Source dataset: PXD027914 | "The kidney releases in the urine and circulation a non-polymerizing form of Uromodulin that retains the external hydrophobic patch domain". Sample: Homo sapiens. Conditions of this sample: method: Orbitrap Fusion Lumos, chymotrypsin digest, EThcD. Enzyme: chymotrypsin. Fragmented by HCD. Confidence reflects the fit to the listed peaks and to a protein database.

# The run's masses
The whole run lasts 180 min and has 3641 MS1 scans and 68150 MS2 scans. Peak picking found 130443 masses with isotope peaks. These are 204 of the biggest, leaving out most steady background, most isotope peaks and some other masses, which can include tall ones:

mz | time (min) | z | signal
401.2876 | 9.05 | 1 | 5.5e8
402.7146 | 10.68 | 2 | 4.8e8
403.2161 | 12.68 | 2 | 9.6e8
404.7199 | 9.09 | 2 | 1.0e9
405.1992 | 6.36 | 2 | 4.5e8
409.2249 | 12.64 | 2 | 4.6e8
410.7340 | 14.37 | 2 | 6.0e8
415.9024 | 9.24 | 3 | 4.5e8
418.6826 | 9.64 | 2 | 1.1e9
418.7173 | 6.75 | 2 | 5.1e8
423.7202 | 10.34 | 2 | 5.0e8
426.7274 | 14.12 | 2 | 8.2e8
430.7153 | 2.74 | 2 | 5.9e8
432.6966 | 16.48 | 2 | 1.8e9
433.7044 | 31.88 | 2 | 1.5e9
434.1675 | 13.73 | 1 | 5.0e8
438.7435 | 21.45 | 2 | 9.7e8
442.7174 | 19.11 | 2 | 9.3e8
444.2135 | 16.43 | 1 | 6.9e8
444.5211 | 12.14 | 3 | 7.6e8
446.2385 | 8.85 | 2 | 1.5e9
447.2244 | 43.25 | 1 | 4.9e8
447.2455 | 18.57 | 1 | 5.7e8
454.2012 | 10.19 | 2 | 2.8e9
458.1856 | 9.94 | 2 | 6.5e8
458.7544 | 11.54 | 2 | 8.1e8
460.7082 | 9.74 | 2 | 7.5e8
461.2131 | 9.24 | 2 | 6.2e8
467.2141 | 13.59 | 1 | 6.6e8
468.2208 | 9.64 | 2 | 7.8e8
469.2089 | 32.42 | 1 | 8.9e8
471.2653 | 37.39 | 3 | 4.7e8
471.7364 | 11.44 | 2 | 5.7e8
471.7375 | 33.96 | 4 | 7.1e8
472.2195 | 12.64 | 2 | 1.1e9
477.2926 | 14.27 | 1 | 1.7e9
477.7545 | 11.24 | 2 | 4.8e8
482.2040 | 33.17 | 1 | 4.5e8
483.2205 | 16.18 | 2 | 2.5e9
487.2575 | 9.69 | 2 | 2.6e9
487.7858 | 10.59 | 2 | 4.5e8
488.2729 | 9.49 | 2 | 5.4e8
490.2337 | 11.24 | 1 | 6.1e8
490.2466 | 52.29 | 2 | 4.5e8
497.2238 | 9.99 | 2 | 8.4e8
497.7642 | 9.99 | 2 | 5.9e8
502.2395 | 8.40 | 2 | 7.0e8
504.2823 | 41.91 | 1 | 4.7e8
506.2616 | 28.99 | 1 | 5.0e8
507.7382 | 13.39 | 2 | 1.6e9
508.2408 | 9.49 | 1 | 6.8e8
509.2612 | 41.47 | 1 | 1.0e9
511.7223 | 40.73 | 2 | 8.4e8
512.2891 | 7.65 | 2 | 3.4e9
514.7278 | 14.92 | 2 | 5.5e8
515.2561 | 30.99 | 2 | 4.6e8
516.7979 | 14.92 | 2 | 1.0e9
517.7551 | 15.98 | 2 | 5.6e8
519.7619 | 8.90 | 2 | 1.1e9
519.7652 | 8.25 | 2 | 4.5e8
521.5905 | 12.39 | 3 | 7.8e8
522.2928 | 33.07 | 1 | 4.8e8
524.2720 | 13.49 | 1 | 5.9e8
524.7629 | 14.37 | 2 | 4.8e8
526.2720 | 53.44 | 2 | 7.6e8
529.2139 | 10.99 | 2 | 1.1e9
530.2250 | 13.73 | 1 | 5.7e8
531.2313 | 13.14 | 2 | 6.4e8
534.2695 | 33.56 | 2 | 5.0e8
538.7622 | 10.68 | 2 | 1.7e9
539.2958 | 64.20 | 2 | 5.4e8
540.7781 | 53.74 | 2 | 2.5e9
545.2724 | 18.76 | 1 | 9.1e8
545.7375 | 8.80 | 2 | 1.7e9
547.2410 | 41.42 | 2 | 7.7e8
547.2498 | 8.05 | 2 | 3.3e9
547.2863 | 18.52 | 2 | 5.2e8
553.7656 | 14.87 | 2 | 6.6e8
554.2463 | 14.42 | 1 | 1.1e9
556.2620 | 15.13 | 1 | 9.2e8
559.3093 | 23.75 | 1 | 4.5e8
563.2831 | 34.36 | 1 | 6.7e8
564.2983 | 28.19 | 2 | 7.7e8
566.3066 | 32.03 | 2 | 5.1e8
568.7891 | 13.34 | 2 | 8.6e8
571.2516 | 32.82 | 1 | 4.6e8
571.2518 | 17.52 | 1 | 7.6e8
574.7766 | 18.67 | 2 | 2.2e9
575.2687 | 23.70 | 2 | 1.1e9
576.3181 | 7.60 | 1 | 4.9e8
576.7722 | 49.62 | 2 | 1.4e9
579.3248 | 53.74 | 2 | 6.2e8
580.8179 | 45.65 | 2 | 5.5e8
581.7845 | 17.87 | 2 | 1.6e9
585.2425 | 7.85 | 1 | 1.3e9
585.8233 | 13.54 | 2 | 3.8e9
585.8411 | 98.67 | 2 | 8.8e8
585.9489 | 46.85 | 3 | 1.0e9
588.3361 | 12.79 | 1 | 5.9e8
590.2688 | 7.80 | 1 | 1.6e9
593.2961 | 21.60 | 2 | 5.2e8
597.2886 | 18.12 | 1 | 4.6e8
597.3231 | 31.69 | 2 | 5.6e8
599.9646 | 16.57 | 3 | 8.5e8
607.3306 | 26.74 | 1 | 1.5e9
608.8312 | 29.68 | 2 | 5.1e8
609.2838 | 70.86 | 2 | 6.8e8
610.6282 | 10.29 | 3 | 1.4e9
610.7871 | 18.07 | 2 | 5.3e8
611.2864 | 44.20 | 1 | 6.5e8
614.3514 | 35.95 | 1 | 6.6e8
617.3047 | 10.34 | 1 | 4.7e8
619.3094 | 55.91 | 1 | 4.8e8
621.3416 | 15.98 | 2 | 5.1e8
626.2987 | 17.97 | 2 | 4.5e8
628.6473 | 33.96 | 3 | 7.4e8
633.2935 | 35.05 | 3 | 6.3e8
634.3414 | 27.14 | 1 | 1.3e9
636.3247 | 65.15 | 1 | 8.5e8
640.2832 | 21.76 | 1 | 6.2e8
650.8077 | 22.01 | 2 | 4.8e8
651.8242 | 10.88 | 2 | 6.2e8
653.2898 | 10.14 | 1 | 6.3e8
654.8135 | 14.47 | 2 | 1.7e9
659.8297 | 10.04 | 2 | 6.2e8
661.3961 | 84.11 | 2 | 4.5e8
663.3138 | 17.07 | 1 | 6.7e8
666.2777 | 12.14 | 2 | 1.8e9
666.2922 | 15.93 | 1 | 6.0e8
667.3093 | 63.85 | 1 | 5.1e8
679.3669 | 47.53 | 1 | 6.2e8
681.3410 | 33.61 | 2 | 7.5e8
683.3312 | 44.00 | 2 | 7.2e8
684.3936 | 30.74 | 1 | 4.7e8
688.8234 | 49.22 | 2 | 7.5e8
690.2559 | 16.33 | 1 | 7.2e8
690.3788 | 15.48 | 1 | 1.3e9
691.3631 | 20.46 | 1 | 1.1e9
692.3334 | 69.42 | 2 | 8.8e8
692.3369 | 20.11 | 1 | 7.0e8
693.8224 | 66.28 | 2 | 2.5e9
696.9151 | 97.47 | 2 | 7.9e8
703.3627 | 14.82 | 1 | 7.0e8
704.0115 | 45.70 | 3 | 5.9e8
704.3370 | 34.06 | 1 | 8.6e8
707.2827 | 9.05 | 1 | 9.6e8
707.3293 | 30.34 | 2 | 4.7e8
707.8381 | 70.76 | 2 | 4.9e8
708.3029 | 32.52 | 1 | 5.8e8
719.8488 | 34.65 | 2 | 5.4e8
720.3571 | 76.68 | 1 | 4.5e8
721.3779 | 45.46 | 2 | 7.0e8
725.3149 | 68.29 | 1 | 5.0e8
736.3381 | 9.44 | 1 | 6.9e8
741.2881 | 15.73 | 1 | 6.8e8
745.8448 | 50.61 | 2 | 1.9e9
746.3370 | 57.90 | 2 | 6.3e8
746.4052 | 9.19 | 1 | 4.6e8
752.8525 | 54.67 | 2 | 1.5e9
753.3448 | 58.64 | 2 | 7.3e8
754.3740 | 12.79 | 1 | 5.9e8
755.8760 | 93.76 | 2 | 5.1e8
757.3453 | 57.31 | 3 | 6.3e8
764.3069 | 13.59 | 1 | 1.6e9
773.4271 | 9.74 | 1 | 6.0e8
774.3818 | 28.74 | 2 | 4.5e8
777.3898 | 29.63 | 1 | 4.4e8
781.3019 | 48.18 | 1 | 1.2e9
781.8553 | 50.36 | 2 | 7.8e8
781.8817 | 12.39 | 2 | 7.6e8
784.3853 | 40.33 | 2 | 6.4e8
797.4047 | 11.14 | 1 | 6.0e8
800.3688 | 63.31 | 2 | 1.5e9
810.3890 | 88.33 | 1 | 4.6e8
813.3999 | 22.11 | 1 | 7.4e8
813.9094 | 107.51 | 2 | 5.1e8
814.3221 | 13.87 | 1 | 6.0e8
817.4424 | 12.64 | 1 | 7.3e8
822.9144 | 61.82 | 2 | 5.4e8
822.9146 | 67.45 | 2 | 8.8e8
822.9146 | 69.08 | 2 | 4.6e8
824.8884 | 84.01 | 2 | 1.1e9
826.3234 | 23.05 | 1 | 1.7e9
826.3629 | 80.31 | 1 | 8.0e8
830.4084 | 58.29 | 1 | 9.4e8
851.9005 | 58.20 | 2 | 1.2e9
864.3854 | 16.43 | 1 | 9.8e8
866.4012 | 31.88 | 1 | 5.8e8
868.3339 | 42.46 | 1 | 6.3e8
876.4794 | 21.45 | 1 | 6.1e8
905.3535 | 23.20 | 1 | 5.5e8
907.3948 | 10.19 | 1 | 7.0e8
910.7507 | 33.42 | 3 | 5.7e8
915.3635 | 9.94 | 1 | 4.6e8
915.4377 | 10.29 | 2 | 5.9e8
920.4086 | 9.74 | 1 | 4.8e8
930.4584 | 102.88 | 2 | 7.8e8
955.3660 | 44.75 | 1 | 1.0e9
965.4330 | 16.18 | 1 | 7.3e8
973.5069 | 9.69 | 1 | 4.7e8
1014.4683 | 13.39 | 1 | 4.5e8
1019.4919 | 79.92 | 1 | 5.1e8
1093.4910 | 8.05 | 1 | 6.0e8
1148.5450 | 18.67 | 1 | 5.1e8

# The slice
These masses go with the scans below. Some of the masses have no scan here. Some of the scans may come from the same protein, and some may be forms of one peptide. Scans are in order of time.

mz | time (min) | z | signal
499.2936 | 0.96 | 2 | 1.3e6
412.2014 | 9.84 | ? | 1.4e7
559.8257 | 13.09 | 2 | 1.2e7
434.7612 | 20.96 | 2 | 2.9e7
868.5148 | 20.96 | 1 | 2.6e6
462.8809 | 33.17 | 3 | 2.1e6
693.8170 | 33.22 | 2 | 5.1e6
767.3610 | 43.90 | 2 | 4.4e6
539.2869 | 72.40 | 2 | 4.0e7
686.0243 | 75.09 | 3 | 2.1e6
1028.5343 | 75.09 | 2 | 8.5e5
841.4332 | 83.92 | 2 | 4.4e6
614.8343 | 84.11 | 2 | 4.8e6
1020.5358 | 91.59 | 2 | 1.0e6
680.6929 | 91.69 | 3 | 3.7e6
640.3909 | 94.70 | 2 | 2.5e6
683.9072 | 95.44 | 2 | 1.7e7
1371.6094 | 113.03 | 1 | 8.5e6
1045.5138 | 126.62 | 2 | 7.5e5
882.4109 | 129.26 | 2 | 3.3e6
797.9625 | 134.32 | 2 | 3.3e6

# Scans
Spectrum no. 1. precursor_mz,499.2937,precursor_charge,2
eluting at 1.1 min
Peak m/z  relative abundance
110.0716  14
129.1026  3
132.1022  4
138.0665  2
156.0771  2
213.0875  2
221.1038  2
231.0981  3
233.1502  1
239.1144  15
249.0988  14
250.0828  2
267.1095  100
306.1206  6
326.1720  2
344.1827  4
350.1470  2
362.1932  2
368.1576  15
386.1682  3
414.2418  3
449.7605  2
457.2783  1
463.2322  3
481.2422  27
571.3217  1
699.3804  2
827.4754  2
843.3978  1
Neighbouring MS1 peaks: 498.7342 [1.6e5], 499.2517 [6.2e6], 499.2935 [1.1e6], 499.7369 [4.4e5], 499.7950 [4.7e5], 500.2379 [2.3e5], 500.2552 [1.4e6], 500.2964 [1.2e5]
Candidate: VAKQNPNVK (highly likely)
Labelled peaks:
| m/z | ion |
|---|---|
| 457.2783 | y4 |
| 571.3217 | y5 |
| 699.3804 | y6 |
| 827.4754 | y7 |
| 414.2418 | y7++ |
| 449.7605 | y8++ |
| 129.1026 | y1-H2O |

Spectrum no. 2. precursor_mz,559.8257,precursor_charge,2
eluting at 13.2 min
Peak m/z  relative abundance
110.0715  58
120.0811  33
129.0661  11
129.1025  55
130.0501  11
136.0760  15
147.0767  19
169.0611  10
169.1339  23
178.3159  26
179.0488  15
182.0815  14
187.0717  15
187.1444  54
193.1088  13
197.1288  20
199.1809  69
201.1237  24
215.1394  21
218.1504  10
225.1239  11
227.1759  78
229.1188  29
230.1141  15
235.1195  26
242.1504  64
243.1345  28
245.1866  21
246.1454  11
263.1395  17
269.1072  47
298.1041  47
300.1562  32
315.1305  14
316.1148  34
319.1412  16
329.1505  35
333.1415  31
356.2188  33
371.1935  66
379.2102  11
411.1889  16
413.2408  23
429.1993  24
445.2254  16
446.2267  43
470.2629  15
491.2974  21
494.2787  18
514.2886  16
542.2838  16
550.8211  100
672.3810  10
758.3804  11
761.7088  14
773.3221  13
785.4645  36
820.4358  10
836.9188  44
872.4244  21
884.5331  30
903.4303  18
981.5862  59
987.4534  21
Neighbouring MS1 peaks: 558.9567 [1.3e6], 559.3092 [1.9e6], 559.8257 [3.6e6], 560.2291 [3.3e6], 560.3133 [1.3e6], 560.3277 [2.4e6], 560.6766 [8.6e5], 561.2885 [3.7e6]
Candidate: HPVLQRQQL (highly likely)
Labelled peaks:
| m/z | ion |
|---|---|
| 672.3810 | y5 |
| 785.4645 | y6 |
| 884.5331 | y7 |
| 981.5862 | y8 |
| 491.2974 | y8++ |
| 235.1195 | b2 |
| 494.2787 | b8++ |
| 242.1504 | y2-H2O |
| 243.1345 | y2-NH3 |
| 371.1935 | y3-NH3 |
| 550.8211 | precursor-H2O++ |
| 110.0715 | immonium H |

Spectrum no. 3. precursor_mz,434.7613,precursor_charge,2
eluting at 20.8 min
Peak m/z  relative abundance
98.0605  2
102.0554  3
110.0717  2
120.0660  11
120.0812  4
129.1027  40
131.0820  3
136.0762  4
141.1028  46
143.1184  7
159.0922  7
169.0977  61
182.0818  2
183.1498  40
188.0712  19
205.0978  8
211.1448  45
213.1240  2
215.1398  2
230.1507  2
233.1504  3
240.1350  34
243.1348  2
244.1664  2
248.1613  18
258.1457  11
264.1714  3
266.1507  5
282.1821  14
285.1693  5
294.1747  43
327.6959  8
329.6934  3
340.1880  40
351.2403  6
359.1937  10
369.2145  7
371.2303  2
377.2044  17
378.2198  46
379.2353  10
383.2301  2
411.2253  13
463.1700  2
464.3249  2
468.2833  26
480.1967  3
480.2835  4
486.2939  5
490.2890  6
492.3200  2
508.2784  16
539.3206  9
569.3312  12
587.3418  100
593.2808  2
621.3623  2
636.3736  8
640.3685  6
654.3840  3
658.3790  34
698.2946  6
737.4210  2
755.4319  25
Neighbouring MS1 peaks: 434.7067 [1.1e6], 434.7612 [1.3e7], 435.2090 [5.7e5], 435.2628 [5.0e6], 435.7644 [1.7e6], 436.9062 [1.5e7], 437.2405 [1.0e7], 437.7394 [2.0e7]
Candidate: LPAPIEKT (highly likely)
Labelled peaks:
| m/z | ion |
|---|---|
| 120.0660 | y1 |
| 248.1613 | y2 |
| 377.2044 | y3 |
| 490.2890 | y4 |
| 587.3418 | y5 |
| 294.1747 | y5++ |
| 658.3790 | y6 |
| 329.6934 | y6++ |
| 755.4319 | y7 |
| 378.2198 | y7++ |
| 211.1448 | b2 |
| 282.1821 | b3 |
| 379.2353 | b4 |
| 492.3200 | b5 |
| 621.3623 | b6 |
| 102.0554 | y1-H2O |
| 230.1507 | y2-H2O |
| 359.1937 | y3-H2O |
| 569.3312 | y5-H2O |
| 285.1693 | y5-H2O++ |
| 640.3685 | y6-H2O |
| 737.4210 | y7-H2O |
| 369.2145 | y7-H2O++ |
| 264.1714 | b3-H2O |
| 183.1498 | a2 |
| 351.2403 | a4 |
| 464.3249 | a5 |
| 141.1028 | internal PA-CO |
| 169.0977 | internal PA |
| 215.1398 | internal IE-CO |
| 240.1350 | internal EK-H2O |
| 243.1348 | internal IE |
| 258.1457 | internal EK |
| 266.1507 | internal PAP |
| 340.1880 | internal PIE |
| 371.2303 | internal IEK |
| 411.2253 | internal APIE |
| 468.2833 | internal PIEK |
| 508.2784 | internal PAPIE |
| 636.3736 | internal PAPIEK |

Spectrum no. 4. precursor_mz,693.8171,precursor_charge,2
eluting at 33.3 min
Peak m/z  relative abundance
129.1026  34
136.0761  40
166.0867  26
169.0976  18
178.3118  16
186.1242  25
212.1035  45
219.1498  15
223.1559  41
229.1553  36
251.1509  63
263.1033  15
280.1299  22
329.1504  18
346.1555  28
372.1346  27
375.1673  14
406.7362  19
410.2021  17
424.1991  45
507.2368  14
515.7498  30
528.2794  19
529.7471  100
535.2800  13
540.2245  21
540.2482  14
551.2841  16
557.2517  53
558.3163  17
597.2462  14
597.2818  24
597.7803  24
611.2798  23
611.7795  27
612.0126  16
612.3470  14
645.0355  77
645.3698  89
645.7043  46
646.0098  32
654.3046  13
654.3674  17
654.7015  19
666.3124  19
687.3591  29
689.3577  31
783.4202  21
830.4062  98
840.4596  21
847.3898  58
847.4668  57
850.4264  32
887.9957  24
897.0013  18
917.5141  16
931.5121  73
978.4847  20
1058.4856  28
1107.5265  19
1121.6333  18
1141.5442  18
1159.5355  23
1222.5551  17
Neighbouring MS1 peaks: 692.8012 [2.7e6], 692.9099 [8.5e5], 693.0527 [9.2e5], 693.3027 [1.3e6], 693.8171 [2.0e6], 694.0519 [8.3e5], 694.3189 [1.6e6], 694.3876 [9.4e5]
Candidate: HLVAHEC[+57.0215]PNYF (almost certain)
Labelled peaks:
| m/z | ion |
|---|---|
| 166.0867 | y1 |
| 329.1504 | y2 |
| 540.2482 | y4 |
| 251.1509 | b2 |
| 558.3163 | b5 |
| 687.3591 | b6 |
| 847.3898 | b7 |
| 424.1991 | b7++ |
| 1058.4856 | b9 |
| 529.7471 | b9++ |
| 611.2798 | b10++ |
| 223.1559 | a2 |
| 372.1346 | internal C[+57.0215]PN |
| 375.1673 | internal PNY |
| 136.0761 | immonium Y |
| 611.7795 | b10++ M+1 |

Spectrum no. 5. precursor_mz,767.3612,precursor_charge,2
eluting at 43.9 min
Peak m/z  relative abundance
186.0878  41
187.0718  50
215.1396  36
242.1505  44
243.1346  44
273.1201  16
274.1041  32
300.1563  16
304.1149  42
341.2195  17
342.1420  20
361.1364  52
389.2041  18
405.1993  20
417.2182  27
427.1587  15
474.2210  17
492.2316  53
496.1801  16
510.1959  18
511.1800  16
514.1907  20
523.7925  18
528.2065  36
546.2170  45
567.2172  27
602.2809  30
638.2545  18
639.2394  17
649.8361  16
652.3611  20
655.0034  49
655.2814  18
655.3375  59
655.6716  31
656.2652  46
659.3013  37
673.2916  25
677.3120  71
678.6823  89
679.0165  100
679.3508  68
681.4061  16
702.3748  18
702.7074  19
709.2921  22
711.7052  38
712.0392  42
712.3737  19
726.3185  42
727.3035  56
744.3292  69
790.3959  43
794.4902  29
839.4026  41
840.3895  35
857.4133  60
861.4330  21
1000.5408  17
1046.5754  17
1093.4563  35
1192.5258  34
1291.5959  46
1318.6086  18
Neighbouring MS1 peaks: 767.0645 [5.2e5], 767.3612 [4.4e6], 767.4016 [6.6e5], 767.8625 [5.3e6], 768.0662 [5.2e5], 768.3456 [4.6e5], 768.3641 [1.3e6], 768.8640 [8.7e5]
Candidate: QGGSNSAAAIGQSSGEL (highly likely)
Labelled peaks:
| m/z | ion |
|---|---|
| 405.1993 | y4 |
| 492.2316 | y5 |
| 677.3120 | y7 |
| 790.3959 | y8 |
| 861.4330 | y9 |
| 186.0878 | b2 |
| 673.2916 | b8 |
| 744.3292 | b9 |
| 857.4133 | b10 |
| 243.1346 | y2-H2O |
| 300.1563 | y3-H2O |
| 474.2210 | y5-H2O |
| 602.2809 | y6-H2O |
| 659.3013 | y7-H2O |
| 427.1587 | b5-NH3 |
| 514.1907 | b6-NH3 |
| 655.2814 | b8-H2O |
| 656.2652 | b8-NH3 |
| 726.3185 | b9-H2O |
| 727.3035 | b9-NH3 |
| 839.4026 | b10-H2O |
| 840.3895 | b10-NH3 |
| 242.1505 | internal AIG |
| 273.1201 | internal NSA |
| 274.1041 | internal SGE |
| 361.1364 | internal SSGE |

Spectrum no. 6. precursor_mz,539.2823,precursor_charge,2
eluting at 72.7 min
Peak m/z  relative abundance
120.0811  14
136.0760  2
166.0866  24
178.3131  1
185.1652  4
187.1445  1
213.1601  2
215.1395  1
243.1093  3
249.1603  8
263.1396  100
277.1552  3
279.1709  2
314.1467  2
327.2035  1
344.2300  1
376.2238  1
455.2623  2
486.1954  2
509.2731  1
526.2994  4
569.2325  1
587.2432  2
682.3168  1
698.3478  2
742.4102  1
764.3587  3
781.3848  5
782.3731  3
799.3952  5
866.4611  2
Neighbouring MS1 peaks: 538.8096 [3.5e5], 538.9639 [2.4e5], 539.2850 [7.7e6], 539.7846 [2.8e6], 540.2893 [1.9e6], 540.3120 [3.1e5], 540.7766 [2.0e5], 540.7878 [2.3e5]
Candidate: VINQAGDTIF (almost certain)
Labelled peaks:
| m/z | ion |
|---|---|
| 166.0866 | y1 |
| 279.1709 | y2 |
| 213.1601 | b2 |
| 327.2035 | b3 |
| 455.2623 | b4 |
| 526.2994 | b5 |
| 698.3478 | b7 |
| 799.3952 | b8 |
| 509.2731 | b5-NH3 |
| 781.3848 | b8-H2O |
| 782.3731 | b8-NH3 |
| 185.1652 | a2 |
| 314.1467 | internal NQA |
| 120.0811 | immonium F |

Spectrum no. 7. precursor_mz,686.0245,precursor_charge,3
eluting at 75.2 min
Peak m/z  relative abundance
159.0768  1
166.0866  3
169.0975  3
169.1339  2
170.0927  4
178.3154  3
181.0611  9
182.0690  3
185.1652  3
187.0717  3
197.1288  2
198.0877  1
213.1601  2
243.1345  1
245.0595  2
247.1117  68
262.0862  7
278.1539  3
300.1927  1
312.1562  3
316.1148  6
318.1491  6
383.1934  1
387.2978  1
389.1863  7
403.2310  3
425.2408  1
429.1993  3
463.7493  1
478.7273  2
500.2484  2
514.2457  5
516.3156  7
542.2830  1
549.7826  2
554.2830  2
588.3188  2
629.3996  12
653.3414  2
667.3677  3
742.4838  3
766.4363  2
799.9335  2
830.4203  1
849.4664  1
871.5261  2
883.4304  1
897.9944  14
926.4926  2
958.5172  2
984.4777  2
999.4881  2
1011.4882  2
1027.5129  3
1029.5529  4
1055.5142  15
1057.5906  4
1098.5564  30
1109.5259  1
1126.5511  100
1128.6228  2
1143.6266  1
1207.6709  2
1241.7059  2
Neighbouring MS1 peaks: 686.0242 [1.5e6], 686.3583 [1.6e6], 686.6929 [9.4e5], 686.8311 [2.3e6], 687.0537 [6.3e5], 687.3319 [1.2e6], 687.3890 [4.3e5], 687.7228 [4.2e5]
Candidate: NM[+15.9949]PVDLELVAKQNPNVKM (almost certain)
Labelled peaks:
| m/z | ion |
|---|---|
| 278.1539 | y2 |
| 588.3188 | y5 |
| 830.4203 | y7 |
| 958.5172 | y8 |
| 1029.5529 | y9 |
| 1128.6228 | y10 |
| 1241.7059 | y11 |
| 799.9335 | y14++ |
| 849.4664 | y15++ |
| 897.9944 | y16++ |
| 262.0862 | b2 |
| 1027.5129 | b9 |
| 1098.5564 | b10 |
| 198.0877 | b2-CH4SO |
| 245.0595 | b2-NH3 |

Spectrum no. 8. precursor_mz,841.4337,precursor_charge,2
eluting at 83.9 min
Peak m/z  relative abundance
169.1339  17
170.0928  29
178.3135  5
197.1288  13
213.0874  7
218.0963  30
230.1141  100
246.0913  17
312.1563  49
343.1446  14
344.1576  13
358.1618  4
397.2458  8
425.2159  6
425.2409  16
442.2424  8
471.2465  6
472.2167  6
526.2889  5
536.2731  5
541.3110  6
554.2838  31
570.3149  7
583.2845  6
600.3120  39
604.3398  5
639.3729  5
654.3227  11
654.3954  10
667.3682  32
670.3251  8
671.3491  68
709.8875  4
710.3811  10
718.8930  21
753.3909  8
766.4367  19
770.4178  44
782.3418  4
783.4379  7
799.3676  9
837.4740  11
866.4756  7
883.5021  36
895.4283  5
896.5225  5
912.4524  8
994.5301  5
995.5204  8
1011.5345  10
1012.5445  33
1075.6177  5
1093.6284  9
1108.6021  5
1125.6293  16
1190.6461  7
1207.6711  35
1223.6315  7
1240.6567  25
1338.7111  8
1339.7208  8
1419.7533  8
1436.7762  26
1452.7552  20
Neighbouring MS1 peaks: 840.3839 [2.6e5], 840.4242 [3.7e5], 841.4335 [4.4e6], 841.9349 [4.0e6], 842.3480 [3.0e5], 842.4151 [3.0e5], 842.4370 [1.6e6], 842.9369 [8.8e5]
Candidate: NMPVDLELVAKQNPN (almost certain)
Labelled peaks:
| m/z | ion |
|---|---|
| 230.1141 | y2 |
| 344.1576 | y3 |
| 472.2167 | y4 |
| 600.3120 | y5 |
| 671.3491 | y6 |
| 770.4178 | y7 |
| 883.5021 | y8 |
| 1012.5445 | y9 |
| 1125.6293 | y10 |
| 1240.6567 | y11 |
| 1339.7208 | y12 |
| 1436.7762 | y13 |
| 718.8930 | y13++ |
| 246.0913 | b2 |
| 343.1446 | b3 |
| 670.3251 | b6 |
| 799.3676 | b7 |
| 912.4524 | b8 |
| 1338.7111 | b12 |
| 1452.7552 | b13 |
| 213.0874 | y2-NH3 |
| 583.2845 | y5-NH3 |
| 654.3227 | y6-NH3 |
| 753.3909 | y7-NH3 |
| 866.4756 | y8-NH3 |
| 994.5301 | y9-H2O |
| 995.5204 | y9-NH3 |
| 1108.6021 | y10-NH3 |
| 1223.6315 | y11-NH3 |
| 1419.7533 | y13-NH3 |
| 709.8875 | y13-H2O++ |
| 710.3811 | y13-NH3++ |
| 782.3418 | b7-NH3 |
| 895.4283 | b8-NH3 |
| 218.0963 | a2 |
| 169.1339 | internal PV-CO |
| 197.1288 | internal PV |
| 312.1563 | internal PVD |
| 358.1618 | internal DLE |
| 425.2409 | internal PVDL |
| 442.2424 | internal AKQN |
| 471.2465 | internal DLEL |
| 554.2838 | internal PVDLE |
| 667.3682 | internal PVDLEL |

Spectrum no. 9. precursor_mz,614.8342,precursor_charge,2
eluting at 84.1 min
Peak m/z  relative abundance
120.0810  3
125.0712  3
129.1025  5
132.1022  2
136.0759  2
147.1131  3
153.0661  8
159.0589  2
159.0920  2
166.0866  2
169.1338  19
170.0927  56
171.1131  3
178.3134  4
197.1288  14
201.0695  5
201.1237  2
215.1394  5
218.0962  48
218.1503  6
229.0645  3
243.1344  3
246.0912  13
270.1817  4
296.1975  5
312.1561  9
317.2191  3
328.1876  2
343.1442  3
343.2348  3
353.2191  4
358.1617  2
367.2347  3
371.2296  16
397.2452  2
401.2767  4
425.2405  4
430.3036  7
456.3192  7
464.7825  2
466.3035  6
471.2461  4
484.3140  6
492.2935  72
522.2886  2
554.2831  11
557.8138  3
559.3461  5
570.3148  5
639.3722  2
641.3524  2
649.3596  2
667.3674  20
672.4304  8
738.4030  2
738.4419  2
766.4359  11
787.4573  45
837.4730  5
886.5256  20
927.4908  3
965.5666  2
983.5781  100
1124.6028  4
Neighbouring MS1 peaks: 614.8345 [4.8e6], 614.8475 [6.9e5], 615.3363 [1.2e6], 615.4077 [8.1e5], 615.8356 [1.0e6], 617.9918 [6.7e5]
Against scan 8, this peptide measures about 453.20 Da lighter. Shared peaks include scan 8's b2 and b3. Shifted by that mass: that scan's y5 to 147.1131 (y1 here), y6 to 218.1503 (y2 here), y7 to 317.2191 (y3 here), y8 to 430.3036 (y4 here), y9 to 559.3461 (y5 here).
Candidate: NMPVDLELVAK (almost certain)
Labelled peaks:
| m/z | ion |
|---|---|
| 147.1131 | y1 |
| 218.1503 | y2 |
| 317.2191 | y3 |
| 430.3036 | y4 |
| 559.3461 | y5 |
| 672.4304 | y6 |
| 787.4573 | y7 |
| 886.5256 | y8 |
| 983.5781 | y9 |
| 492.2935 | y9++ |
| 557.8138 | y10++ |
| 246.0912 | b2 |
| 343.1442 | b3 |
| 129.1025 | y1-H2O |
| 201.1237 | y2-NH3 |
| 965.5666 | y9-H2O |
| 229.0645 | b2-NH3 |
| 218.0962 | a2 |
| 169.1338 | internal PV-CO |
| 171.1131 | internal VA |
| 197.1288 | internal PV |
| 215.1394 | internal LE-CO |
| 243.1344 | internal LE |
| 312.1561 | internal PVD |
| 328.1876 | internal VDL |
| 358.1617 | internal DLE |
| 425.2405 | internal PVDL |
| 471.2461 | internal DLEL |
| 554.2831 | internal PVDLE |
| 667.3674 | internal PVDLEL |

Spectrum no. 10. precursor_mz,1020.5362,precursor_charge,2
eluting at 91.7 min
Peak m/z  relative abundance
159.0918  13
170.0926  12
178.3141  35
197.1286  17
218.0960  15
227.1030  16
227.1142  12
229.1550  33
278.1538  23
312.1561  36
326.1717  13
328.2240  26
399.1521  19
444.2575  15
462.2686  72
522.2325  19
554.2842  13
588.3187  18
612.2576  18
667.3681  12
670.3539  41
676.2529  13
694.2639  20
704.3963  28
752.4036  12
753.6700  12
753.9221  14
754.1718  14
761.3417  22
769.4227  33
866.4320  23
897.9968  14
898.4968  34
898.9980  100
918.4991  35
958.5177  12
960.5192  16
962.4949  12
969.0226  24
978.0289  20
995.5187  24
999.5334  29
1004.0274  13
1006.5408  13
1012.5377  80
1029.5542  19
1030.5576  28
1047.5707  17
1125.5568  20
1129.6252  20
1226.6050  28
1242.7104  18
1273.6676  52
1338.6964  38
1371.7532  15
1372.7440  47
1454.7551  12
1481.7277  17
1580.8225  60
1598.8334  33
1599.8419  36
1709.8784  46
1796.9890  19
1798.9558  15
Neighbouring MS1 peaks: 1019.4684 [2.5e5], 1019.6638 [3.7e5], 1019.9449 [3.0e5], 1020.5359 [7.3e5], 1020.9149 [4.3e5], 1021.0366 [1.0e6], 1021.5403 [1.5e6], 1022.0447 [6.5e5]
Relative to scan 7, the neutral mass is about 15.99 Da lighter. Shared peaks include scan 7's y2, y5, y8, y9 and y16++.
Candidate: NMPVDLELVAKQNPNVKM (more likely than not)
Labelled peaks:
| m/z | ion |
|---|---|
| 278.1538 | y2 |
| 588.3187 | y5 |
| 958.5177 | y8 |
| 1029.5542 | y9 |
| 897.9968 | y16++ |
| 1338.6964 | b12 |
| 1012.5377 | y9-NH3 |
| 218.0960 | a2 |

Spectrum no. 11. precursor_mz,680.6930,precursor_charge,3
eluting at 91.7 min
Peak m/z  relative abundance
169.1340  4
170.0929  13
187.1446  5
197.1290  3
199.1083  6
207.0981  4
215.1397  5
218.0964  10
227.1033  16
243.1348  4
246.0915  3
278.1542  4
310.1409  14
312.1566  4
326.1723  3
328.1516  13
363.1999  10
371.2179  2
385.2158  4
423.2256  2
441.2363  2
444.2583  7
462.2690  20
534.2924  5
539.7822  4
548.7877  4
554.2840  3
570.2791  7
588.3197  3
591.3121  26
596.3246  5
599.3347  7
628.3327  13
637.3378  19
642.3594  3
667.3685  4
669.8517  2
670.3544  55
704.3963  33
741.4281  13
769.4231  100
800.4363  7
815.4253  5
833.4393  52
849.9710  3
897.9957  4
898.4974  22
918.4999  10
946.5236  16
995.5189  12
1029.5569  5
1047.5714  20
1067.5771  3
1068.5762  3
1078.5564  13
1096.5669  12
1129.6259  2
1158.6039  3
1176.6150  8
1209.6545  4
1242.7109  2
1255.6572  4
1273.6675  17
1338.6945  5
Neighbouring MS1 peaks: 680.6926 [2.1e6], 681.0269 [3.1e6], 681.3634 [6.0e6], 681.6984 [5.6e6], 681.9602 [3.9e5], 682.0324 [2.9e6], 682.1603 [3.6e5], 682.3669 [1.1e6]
Compared with scan 7, the neutral mass is about 15.99 Da lighter. Shared peaks include scan 7's y2, y5, y9 and y16++. Shifted by that mass: that scan's b2 to 246.0915.
Candidate: NMPVDLELVAKQNPNVKM (highly likely)
Labelled peaks:
| m/z | ion |
|---|---|
| 278.1542 | y2 |
| 588.3197 | y5 |
| 1029.5569 | y9 |
| 897.9957 | y16++ |
| 246.0915 | b2 |
| 218.0964 | a2 |

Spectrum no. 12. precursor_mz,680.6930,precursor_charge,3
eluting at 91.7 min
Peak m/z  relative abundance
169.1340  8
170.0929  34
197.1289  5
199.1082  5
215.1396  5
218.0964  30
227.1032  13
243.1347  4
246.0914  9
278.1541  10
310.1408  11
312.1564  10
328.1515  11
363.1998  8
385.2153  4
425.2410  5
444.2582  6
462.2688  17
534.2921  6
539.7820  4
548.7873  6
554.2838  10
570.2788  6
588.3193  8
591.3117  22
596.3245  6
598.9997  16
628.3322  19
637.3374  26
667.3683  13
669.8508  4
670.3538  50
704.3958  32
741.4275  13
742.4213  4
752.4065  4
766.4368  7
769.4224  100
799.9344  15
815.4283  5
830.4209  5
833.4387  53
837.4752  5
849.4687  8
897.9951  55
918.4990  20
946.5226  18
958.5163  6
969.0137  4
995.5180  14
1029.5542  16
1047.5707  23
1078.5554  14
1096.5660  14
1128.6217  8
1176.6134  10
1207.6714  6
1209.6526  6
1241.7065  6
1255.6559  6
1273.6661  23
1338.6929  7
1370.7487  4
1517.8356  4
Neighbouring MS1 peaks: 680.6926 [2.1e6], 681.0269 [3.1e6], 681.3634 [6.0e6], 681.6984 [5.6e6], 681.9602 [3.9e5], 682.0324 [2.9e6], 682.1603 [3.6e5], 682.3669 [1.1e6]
The same precursor as scan 11 and at about the same time. Shared peaks include that scan's b2, y2, y5, y9 and y16++.
Candidate: NMPVDLELVAKQNPNVKM (almost certain)
Labelled peaks:
| m/z | ion |
|---|---|
| 278.1541 | y2 |
| 588.3193 | y5 |
| 830.4209 | y7 |
| 958.5163 | y8 |
| 1029.5542 | y9 |
| 1128.6217 | y10 |
| 1241.7065 | y11 |
| 1370.7487 | y12 |
| 742.4213 | y13++ |
| 799.9344 | y14++ |
| 849.4687 | y15++ |
| 897.9951 | y16++ |
| 598.9997 | y16+++ |
| 246.0914 | b2 |
| 218.0964 | a2 |
| 312.1564 | internal PVD |
| 425.2410 | internal PVDL |
| 554.2838 | internal PVDLE |
| 667.3683 | internal PVDLEL |

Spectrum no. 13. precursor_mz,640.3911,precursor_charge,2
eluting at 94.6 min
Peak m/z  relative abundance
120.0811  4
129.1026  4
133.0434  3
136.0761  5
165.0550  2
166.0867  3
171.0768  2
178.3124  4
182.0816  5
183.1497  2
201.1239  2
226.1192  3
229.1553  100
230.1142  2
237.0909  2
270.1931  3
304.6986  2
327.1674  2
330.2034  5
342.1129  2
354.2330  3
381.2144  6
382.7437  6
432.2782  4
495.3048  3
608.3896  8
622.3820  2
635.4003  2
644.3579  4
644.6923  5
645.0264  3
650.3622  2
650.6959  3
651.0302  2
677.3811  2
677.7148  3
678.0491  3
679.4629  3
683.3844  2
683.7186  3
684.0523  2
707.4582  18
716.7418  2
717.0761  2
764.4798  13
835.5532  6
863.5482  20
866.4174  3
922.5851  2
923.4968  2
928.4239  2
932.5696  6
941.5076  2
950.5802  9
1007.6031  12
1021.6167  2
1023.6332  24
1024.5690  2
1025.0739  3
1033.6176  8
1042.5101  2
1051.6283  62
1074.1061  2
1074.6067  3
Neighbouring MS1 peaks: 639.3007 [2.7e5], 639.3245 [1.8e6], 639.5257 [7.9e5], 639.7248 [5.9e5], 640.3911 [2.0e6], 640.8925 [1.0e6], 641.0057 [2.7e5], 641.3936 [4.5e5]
Candidate: RLPQLVGVSTPL (almost certain)
Labelled peaks:
| m/z | ion |
|---|---|
| 229.1553 | y2 |
| 330.2034 | y3 |
| 270.1931 | b2 |
| 495.3048 | b4 |
| 608.3896 | b5 |
| 707.4582 | b6 |
| 354.2330 | b6++ |
| 764.4798 | b7 |
| 382.7437 | b7++ |
| 863.5482 | b8 |
| 432.2782 | b8++ |
| 950.5802 | b9 |
| 1051.6283 | b10 |
| 932.5696 | b9-H2O |
| 1033.6176 | b10-H2O |
| 679.4629 | a6 |
| 835.5532 | a8 |
| 922.5851 | a9 |
| 1023.6332 | a10 |
| 226.1192 | internal PQ |

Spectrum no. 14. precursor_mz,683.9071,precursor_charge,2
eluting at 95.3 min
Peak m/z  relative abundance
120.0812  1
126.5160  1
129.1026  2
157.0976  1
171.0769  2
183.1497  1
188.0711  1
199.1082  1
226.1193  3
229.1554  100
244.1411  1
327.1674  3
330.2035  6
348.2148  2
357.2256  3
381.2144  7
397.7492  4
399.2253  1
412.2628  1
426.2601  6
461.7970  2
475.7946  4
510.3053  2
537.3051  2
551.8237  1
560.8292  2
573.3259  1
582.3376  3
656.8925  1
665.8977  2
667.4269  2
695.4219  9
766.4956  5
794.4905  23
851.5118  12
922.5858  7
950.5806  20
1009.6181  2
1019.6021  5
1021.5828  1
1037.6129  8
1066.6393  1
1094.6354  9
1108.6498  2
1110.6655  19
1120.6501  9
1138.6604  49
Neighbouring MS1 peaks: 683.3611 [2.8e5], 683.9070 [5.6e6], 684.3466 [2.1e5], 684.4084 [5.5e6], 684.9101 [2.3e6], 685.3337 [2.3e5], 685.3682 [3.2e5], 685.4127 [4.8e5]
Against scan 13, this peptide measures about 87.03 Da heavier. Shared peaks include scan 13's y2 and y3. Shifted by that mass, divided by the ion's charge: scan 13's b2 to 357.2256 (b3 here), b4 to 582.3376 (b5 here), b5 to 695.4219 (b6 here), b6 to 794.4905 (b7 here), b6++ to 397.7492 (b7++ here).
Candidate: SRLPQLVGVSTPL (almost certain)
Labelled peaks:
| m/z | ion |
|---|---|
| 229.1554 | y2 |
| 330.2035 | y3 |
| 573.3259 | y6 |
| 244.1411 | b2 |
| 357.2256 | b3 |
| 582.3376 | b5 |
| 695.4219 | b6 |
| 348.2148 | b6++ |
| 794.4905 | b7 |
| 397.7492 | b7++ |
| 851.5118 | b8 |
| 426.2601 | b8++ |
| 950.5806 | b9 |
| 475.7946 | b9++ |
| 1037.6129 | b10 |
| 1138.6604 | b11 |
| 399.2253 | y4-H2O |
| 1019.6021 | b10-H2O |
| 510.3053 | b10-H2O++ |
| 1120.6501 | b11-H2O |
| 560.8292 | b11-H2O++ |
| 667.4269 | a6 |
| 766.4956 | a7 |
| 922.5858 | a9 |
| 1009.6181 | a10 |
| 1110.6655 | a11 |
| 129.1026 | internal VG-CO |
| 157.0976 | internal VG |
| 199.1082 | internal TP |
| 226.1193 | internal PQ |

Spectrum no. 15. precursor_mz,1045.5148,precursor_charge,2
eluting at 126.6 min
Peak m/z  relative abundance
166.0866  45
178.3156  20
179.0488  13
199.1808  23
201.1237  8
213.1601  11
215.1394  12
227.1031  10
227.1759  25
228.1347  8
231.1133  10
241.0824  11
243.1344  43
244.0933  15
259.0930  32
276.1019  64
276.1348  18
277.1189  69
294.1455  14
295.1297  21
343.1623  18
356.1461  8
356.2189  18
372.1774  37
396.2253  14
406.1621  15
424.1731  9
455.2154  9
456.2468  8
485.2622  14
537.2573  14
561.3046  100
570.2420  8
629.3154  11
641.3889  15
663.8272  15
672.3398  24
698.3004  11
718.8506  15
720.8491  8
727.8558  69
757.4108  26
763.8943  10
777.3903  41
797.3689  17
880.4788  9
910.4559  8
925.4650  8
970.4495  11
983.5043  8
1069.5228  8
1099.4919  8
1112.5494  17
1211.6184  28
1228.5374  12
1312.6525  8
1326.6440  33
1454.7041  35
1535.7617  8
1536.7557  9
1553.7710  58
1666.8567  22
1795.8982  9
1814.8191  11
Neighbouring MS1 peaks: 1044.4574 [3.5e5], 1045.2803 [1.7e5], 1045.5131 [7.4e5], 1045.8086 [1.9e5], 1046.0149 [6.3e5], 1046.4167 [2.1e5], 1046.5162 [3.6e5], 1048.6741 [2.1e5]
Candidate: LLEEGSKPEEVDQVLEEF (almost certain)
Labelled peaks:
| m/z | ion |
|---|---|
| 166.0866 | y1 |
| 295.1297 | y2 |
| 424.1731 | y3 |
| 537.2573 | y4 |
| 227.1759 | b2 |
| 356.2189 | b3 |
| 485.2622 | b4 |
| 629.3154 | b6 |
| 757.4108 | b7 |
| 983.5043 | b9 |
| 1112.5494 | b10 |
| 1211.6184 | b11 |
| 1326.6440 | b12 |
| 663.8272 | b12++ |
| 1454.7041 | b13 |
| 727.8558 | b13++ |
| 1553.7710 | b14 |
| 777.3903 | b14++ |
| 1666.8567 | b15 |
| 1795.8982 | b16 |
| 277.1189 | y2-H2O |
| 406.1621 | y3-H2O |
| 718.8506 | b13-H2O++ |
| 1535.7617 | b14-H2O |
| 1536.7557 | b14-NH3 |
| 199.1808 | a2 |
| 213.1601 | internal VL |
| 215.1394 | internal LE-CO |
| 227.1031 | internal PE |
| 228.1347 | internal QV |
| 241.0824 | internal EE-H2O |
| 243.1344 | internal LE |
| 244.0933 | internal DQ |
| 259.0930 | internal EE |
| 343.1623 | internal VDQ |
| 356.1461 | internal PEE |
| 372.1774 | internal LEE |
| 455.2154 | internal PEEV |
| 456.2468 | internal DQVL |
| 570.2420 | internal PEEVD |
| 698.3004 | internal PEEVDQ |

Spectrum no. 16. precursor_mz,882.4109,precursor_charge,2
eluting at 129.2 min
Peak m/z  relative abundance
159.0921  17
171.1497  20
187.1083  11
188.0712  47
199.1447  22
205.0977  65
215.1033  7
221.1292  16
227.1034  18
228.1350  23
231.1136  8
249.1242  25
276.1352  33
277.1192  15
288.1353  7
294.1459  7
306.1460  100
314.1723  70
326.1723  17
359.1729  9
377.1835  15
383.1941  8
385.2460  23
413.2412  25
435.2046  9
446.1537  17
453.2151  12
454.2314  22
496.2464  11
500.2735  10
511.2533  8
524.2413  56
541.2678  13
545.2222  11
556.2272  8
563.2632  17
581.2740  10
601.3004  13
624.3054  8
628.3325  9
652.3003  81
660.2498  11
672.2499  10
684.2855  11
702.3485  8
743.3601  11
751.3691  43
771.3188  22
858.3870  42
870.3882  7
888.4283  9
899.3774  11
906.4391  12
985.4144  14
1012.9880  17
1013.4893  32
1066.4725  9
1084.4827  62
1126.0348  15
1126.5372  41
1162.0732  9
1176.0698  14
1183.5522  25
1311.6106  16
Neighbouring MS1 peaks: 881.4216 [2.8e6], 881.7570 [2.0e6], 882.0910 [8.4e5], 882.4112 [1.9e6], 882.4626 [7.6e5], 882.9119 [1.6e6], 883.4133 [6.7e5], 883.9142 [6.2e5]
Candidate: VVDVSQDDPEVQFTW (almost certain)
Labelled peaks:
| m/z | ion |
|---|---|
| 205.0977 | y1 |
| 306.1460 | y2 |
| 453.2151 | y3 |
| 581.2740 | y4 |
| 906.4391 | y7 |
| 199.1447 | b2 |
| 314.1723 | b3 |
| 413.2412 | b4 |
| 500.2735 | b5 |
| 628.3325 | b6 |
| 743.3601 | b7 |
| 858.3870 | b8 |
| 1084.4827 | b10 |
| 1183.5522 | b11 |
| 1311.6106 | b12 |
| 288.1353 | y2-H2O |
| 435.2046 | y3-H2O |
| 563.2632 | y4-H2O |
| 888.4283 | y7-H2O |
| 1066.4725 | b10-H2O |
| 171.1497 | a2 |
| 385.2460 | a4 |
| 187.1083 | internal VS |
| 215.1033 | internal VD |
| 221.1292 | internal FT-CO |
| 227.1034 | internal PE |
| 228.1350 | internal VQ |
| 231.1136 | internal FT-H2O |
| 249.1242 | internal FT |
| 276.1352 | internal QF |
| 326.1723 | internal PEV |
| 359.1729 | internal QFT-H2O |
| 377.1835 | internal QFT |
| 446.1537 | internal SQDD |
| 454.2314 | internal PEVQ |
| 601.3004 | internal PEVQF |
| 702.3485 | internal PEVQFT |
| 159.0921 | immonium W |

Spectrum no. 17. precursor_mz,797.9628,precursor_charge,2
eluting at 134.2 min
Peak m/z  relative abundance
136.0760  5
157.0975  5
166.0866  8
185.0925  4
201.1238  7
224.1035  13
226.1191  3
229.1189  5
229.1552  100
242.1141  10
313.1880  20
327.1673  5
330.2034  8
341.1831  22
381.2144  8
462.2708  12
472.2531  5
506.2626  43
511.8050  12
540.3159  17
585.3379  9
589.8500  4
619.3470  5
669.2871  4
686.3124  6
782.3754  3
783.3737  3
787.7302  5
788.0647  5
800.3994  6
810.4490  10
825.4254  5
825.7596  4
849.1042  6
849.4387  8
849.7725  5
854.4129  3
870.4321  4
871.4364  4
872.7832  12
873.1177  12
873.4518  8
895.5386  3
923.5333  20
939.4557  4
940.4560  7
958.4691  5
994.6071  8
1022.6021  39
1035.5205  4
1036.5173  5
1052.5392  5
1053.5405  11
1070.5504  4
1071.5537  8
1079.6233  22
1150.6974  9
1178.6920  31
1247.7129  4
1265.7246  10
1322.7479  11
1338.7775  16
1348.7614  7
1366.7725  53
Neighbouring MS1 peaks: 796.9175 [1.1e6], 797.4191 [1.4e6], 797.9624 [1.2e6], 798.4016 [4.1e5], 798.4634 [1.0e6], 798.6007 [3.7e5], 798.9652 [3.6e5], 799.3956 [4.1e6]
Against scan 14, this peptide measures about 228.11 Da heavier. Recurring here: scan 14's y2 and y3. Shifted by that mass, divided by the ion's charge: that scan's b2 to 472.2531 (b4 here), b3 to 585.3379 (b5 here), b5 to 810.4490 (b7 here), b6 to 923.5333 (b8 here), b6++ to 462.2708 (b8++ here).
Candidate: DLSRLPQLVGVSTPL (almost certain)
Labelled peaks:
| m/z | ion |
|---|---|
| 229.1552 | y2 |
| 330.2034 | y3 |
| 229.1189 | b2 |
| 472.2531 | b4 |
| 585.3379 | b5 |
| 810.4490 | b7 |
| 923.5333 | b8 |
| 462.2708 | b8++ |
| 1022.6021 | b9 |
| 511.8050 | b9++ |
| 1079.6233 | b10 |
| 540.3159 | b10++ |
| 1178.6920 | b11 |
| 589.8500 | b11++ |
| 1265.7246 | b12 |
| 1366.7725 | b13 |
| 1247.7129 | b12-H2O |
| 1348.7614 | b13-H2O |
| 201.1238 | a2 |
| 895.5386 | a8 |
| 994.6071 | a9 |
| 1150.6974 | a11 |
| 1338.7775 | a13 |
| 157.0975 | internal VG |
| 226.1191 | internal PQ |

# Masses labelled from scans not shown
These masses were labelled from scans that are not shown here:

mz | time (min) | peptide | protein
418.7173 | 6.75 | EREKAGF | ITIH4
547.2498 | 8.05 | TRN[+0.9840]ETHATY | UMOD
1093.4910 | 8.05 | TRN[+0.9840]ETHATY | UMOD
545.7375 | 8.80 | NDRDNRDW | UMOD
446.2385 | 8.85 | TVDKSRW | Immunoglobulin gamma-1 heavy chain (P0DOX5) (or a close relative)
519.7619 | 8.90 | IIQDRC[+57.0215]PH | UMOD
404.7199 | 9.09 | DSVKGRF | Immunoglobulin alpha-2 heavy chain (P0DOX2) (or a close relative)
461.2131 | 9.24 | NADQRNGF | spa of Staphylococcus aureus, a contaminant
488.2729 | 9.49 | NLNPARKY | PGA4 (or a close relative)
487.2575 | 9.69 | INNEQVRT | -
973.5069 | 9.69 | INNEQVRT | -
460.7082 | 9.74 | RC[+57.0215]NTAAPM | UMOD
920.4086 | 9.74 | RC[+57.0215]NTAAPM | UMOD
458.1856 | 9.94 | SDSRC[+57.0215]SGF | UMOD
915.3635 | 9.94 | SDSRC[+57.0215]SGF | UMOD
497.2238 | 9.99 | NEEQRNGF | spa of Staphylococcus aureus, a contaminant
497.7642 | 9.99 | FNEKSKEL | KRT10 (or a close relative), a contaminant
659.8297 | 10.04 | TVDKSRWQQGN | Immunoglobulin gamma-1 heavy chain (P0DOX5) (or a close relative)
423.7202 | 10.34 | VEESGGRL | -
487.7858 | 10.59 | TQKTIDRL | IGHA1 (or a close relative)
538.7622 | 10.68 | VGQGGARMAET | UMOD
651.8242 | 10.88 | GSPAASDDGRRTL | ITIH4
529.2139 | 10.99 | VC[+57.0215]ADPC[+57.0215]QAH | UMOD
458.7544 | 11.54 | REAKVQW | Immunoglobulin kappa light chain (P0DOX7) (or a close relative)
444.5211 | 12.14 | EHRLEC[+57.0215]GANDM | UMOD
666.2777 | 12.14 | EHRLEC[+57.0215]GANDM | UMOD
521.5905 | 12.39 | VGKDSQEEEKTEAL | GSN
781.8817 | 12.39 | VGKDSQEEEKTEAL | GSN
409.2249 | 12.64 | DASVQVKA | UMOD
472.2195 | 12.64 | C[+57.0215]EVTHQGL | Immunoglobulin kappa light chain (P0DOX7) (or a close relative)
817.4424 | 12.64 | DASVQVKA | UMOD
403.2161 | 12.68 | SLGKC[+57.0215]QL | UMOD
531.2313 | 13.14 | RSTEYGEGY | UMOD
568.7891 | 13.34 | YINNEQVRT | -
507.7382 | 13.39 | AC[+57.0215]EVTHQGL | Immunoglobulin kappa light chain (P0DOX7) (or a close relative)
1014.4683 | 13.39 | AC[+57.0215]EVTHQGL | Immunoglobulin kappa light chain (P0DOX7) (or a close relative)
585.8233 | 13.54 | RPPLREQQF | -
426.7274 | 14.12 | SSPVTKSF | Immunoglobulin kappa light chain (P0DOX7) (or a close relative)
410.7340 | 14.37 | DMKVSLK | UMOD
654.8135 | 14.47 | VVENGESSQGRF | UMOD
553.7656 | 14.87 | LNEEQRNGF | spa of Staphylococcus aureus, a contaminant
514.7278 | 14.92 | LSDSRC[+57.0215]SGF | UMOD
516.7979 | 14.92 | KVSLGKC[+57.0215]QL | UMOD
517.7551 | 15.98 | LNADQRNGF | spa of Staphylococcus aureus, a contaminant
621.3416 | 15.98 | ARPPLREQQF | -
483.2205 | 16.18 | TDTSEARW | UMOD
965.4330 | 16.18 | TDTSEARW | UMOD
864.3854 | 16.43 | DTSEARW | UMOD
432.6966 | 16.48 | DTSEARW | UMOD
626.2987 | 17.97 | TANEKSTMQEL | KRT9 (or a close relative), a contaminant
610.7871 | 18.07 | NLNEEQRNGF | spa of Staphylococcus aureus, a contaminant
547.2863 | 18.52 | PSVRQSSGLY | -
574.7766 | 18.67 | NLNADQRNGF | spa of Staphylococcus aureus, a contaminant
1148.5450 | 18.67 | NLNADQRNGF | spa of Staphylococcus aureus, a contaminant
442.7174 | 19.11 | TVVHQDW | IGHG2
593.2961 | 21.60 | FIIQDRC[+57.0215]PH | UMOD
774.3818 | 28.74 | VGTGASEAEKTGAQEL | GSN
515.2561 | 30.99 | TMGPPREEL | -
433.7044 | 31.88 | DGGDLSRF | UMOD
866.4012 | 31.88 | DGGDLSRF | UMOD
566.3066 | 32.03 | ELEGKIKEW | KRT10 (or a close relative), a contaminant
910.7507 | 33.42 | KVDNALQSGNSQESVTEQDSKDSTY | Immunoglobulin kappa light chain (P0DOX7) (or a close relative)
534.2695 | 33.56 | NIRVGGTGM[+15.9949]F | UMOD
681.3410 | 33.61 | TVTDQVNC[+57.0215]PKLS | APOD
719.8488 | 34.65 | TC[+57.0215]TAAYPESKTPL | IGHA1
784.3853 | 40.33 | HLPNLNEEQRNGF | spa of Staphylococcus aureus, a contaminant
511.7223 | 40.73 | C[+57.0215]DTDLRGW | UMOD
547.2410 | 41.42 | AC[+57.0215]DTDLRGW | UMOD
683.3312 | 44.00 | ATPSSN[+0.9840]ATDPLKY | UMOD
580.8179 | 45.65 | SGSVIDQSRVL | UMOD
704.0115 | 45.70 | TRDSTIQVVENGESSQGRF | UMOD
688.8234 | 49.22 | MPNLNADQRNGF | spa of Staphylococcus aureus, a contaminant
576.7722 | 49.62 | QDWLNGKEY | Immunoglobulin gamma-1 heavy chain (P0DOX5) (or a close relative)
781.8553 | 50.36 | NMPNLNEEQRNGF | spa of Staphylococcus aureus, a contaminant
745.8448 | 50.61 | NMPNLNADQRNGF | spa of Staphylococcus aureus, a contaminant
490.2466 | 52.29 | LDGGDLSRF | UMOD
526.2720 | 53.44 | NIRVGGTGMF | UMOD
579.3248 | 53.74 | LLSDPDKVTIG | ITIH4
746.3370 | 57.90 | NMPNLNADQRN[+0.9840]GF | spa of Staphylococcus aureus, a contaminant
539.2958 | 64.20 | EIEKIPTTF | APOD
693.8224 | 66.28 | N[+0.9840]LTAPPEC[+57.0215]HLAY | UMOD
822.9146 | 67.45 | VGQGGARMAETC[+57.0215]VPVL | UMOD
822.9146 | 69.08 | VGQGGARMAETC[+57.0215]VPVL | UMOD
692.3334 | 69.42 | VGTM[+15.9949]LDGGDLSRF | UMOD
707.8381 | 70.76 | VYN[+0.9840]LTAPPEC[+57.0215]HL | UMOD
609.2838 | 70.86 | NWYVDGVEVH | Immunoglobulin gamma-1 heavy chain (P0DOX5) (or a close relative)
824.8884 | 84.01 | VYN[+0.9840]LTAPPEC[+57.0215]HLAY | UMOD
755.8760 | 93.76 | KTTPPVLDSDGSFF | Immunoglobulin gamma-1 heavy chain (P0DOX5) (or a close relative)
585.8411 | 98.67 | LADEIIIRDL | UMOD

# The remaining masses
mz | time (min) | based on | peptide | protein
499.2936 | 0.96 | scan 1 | VAKQNPNVK | B4GALT1
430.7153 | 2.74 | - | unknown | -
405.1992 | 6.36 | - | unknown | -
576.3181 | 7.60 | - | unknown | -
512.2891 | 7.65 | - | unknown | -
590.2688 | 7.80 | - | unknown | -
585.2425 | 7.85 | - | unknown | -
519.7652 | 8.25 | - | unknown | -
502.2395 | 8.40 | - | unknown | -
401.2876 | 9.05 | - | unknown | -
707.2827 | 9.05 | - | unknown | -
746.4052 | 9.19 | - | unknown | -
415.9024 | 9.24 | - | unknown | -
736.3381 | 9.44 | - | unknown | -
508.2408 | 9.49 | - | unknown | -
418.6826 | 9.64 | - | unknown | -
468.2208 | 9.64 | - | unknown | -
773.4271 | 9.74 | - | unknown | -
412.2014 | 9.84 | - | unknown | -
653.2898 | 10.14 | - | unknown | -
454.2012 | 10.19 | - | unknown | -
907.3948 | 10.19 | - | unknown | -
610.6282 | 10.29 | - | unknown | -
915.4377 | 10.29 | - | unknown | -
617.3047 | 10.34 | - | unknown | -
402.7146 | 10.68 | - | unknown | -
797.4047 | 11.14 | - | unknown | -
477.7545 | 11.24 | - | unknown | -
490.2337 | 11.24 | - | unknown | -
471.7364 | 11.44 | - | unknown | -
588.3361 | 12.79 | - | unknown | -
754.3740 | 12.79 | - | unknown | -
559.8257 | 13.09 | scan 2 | HPVLQRQQL | B4GALT1
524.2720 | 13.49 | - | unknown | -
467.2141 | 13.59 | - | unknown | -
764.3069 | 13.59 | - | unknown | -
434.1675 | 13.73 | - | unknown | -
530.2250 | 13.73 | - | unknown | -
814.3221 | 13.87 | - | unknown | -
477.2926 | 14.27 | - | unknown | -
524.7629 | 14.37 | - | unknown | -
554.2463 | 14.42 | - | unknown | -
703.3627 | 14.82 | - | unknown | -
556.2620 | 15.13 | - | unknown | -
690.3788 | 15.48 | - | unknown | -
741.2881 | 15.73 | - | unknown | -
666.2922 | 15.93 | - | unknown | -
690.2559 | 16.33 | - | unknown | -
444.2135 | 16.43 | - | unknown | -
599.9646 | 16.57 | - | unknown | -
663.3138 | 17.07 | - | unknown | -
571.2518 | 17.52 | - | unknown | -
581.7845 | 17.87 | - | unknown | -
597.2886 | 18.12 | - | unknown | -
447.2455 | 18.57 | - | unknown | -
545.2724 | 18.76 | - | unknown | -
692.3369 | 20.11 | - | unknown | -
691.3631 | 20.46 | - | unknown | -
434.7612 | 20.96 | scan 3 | LPAPIEKT | -
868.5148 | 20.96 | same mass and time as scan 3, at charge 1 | LPAPIEKT | -
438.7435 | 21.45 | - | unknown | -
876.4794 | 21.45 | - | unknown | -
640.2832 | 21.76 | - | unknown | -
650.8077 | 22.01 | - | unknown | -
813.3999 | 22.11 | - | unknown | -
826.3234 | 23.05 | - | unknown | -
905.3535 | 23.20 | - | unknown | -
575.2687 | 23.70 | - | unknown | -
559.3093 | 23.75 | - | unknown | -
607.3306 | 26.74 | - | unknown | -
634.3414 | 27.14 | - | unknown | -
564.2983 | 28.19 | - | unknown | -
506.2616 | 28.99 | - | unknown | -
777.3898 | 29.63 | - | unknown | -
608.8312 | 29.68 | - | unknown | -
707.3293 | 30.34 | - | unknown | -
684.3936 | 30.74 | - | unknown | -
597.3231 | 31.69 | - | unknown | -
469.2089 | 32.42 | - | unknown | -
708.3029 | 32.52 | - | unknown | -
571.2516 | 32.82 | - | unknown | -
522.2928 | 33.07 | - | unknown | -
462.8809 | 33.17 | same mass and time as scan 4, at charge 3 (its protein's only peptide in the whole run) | HLVAHEC[+57.0215]PNYF | AKR7A2 (rests on one peptide)
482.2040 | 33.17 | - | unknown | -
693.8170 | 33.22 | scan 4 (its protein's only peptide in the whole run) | HLVAHEC[+57.0215]PNYF | AKR7A2 (rests on one peptide)
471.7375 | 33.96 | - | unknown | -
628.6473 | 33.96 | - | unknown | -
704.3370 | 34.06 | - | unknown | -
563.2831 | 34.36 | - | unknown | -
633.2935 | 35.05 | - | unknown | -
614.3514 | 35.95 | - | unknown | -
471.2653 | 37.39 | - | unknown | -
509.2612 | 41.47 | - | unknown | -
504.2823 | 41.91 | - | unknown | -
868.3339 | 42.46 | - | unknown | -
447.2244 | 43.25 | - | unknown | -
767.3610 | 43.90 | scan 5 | QGGSNSAAAIGQSSGEL | B4GALT1
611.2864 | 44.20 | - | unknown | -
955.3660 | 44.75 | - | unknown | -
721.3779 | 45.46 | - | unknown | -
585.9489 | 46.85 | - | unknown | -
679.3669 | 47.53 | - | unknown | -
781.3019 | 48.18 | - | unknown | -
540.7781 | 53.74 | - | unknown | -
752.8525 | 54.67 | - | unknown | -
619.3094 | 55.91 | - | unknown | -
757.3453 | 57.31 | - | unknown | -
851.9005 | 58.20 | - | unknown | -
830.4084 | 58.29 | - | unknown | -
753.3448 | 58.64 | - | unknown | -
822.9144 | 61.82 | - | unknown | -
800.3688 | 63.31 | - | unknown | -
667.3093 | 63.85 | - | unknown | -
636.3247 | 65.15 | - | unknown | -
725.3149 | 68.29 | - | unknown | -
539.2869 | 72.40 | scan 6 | VINQAGDTIF | B4GALT1
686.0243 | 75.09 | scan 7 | NM[+15.9949]PVDLELVAKQNPNVKM | B4GALT1
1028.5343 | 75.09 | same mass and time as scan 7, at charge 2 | NM[+15.9949]PVDLELVAKQNPNVKM | B4GALT1
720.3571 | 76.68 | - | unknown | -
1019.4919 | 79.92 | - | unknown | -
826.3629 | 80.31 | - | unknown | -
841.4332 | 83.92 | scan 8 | NMPVDLELVAKQNPN | B4GALT1
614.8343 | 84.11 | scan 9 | NMPVDLELVAK | B4GALT1
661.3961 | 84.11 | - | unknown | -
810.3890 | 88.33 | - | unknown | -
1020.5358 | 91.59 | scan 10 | NMPVDLELVAKQNPNVKM (uncertain) | B4GALT1, if the peptide is right
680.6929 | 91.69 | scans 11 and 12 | NMPVDLELVAKQNPNVKM | B4GALT1
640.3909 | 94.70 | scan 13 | RLPQLVGVSTPL | B4GALT1
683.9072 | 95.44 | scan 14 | SRLPQLVGVSTPL | B4GALT1
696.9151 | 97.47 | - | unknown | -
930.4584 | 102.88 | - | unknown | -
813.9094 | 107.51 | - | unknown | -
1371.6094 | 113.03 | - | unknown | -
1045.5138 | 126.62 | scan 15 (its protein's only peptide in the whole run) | LLEEGSKPEEVDQVLEEF | EHHADH (rests on one peptide)
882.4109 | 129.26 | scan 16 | VVDVSQDDPEVQFTW | -
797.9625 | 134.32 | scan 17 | DLSRLPQLVGVSTPL | B4GALT1

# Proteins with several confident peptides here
- Scans 1, 2, 5, 6, 7, 8, 9, 11, 12, 13, 14 and 17: 10 peptides of Beta-1,4-galactosyltransferase 1 (B4GALT1, P15291). These scans cover residues 46-77, 146-163, 199-207 and 213-222 of its 398 residues. Scan 10 may belong here too.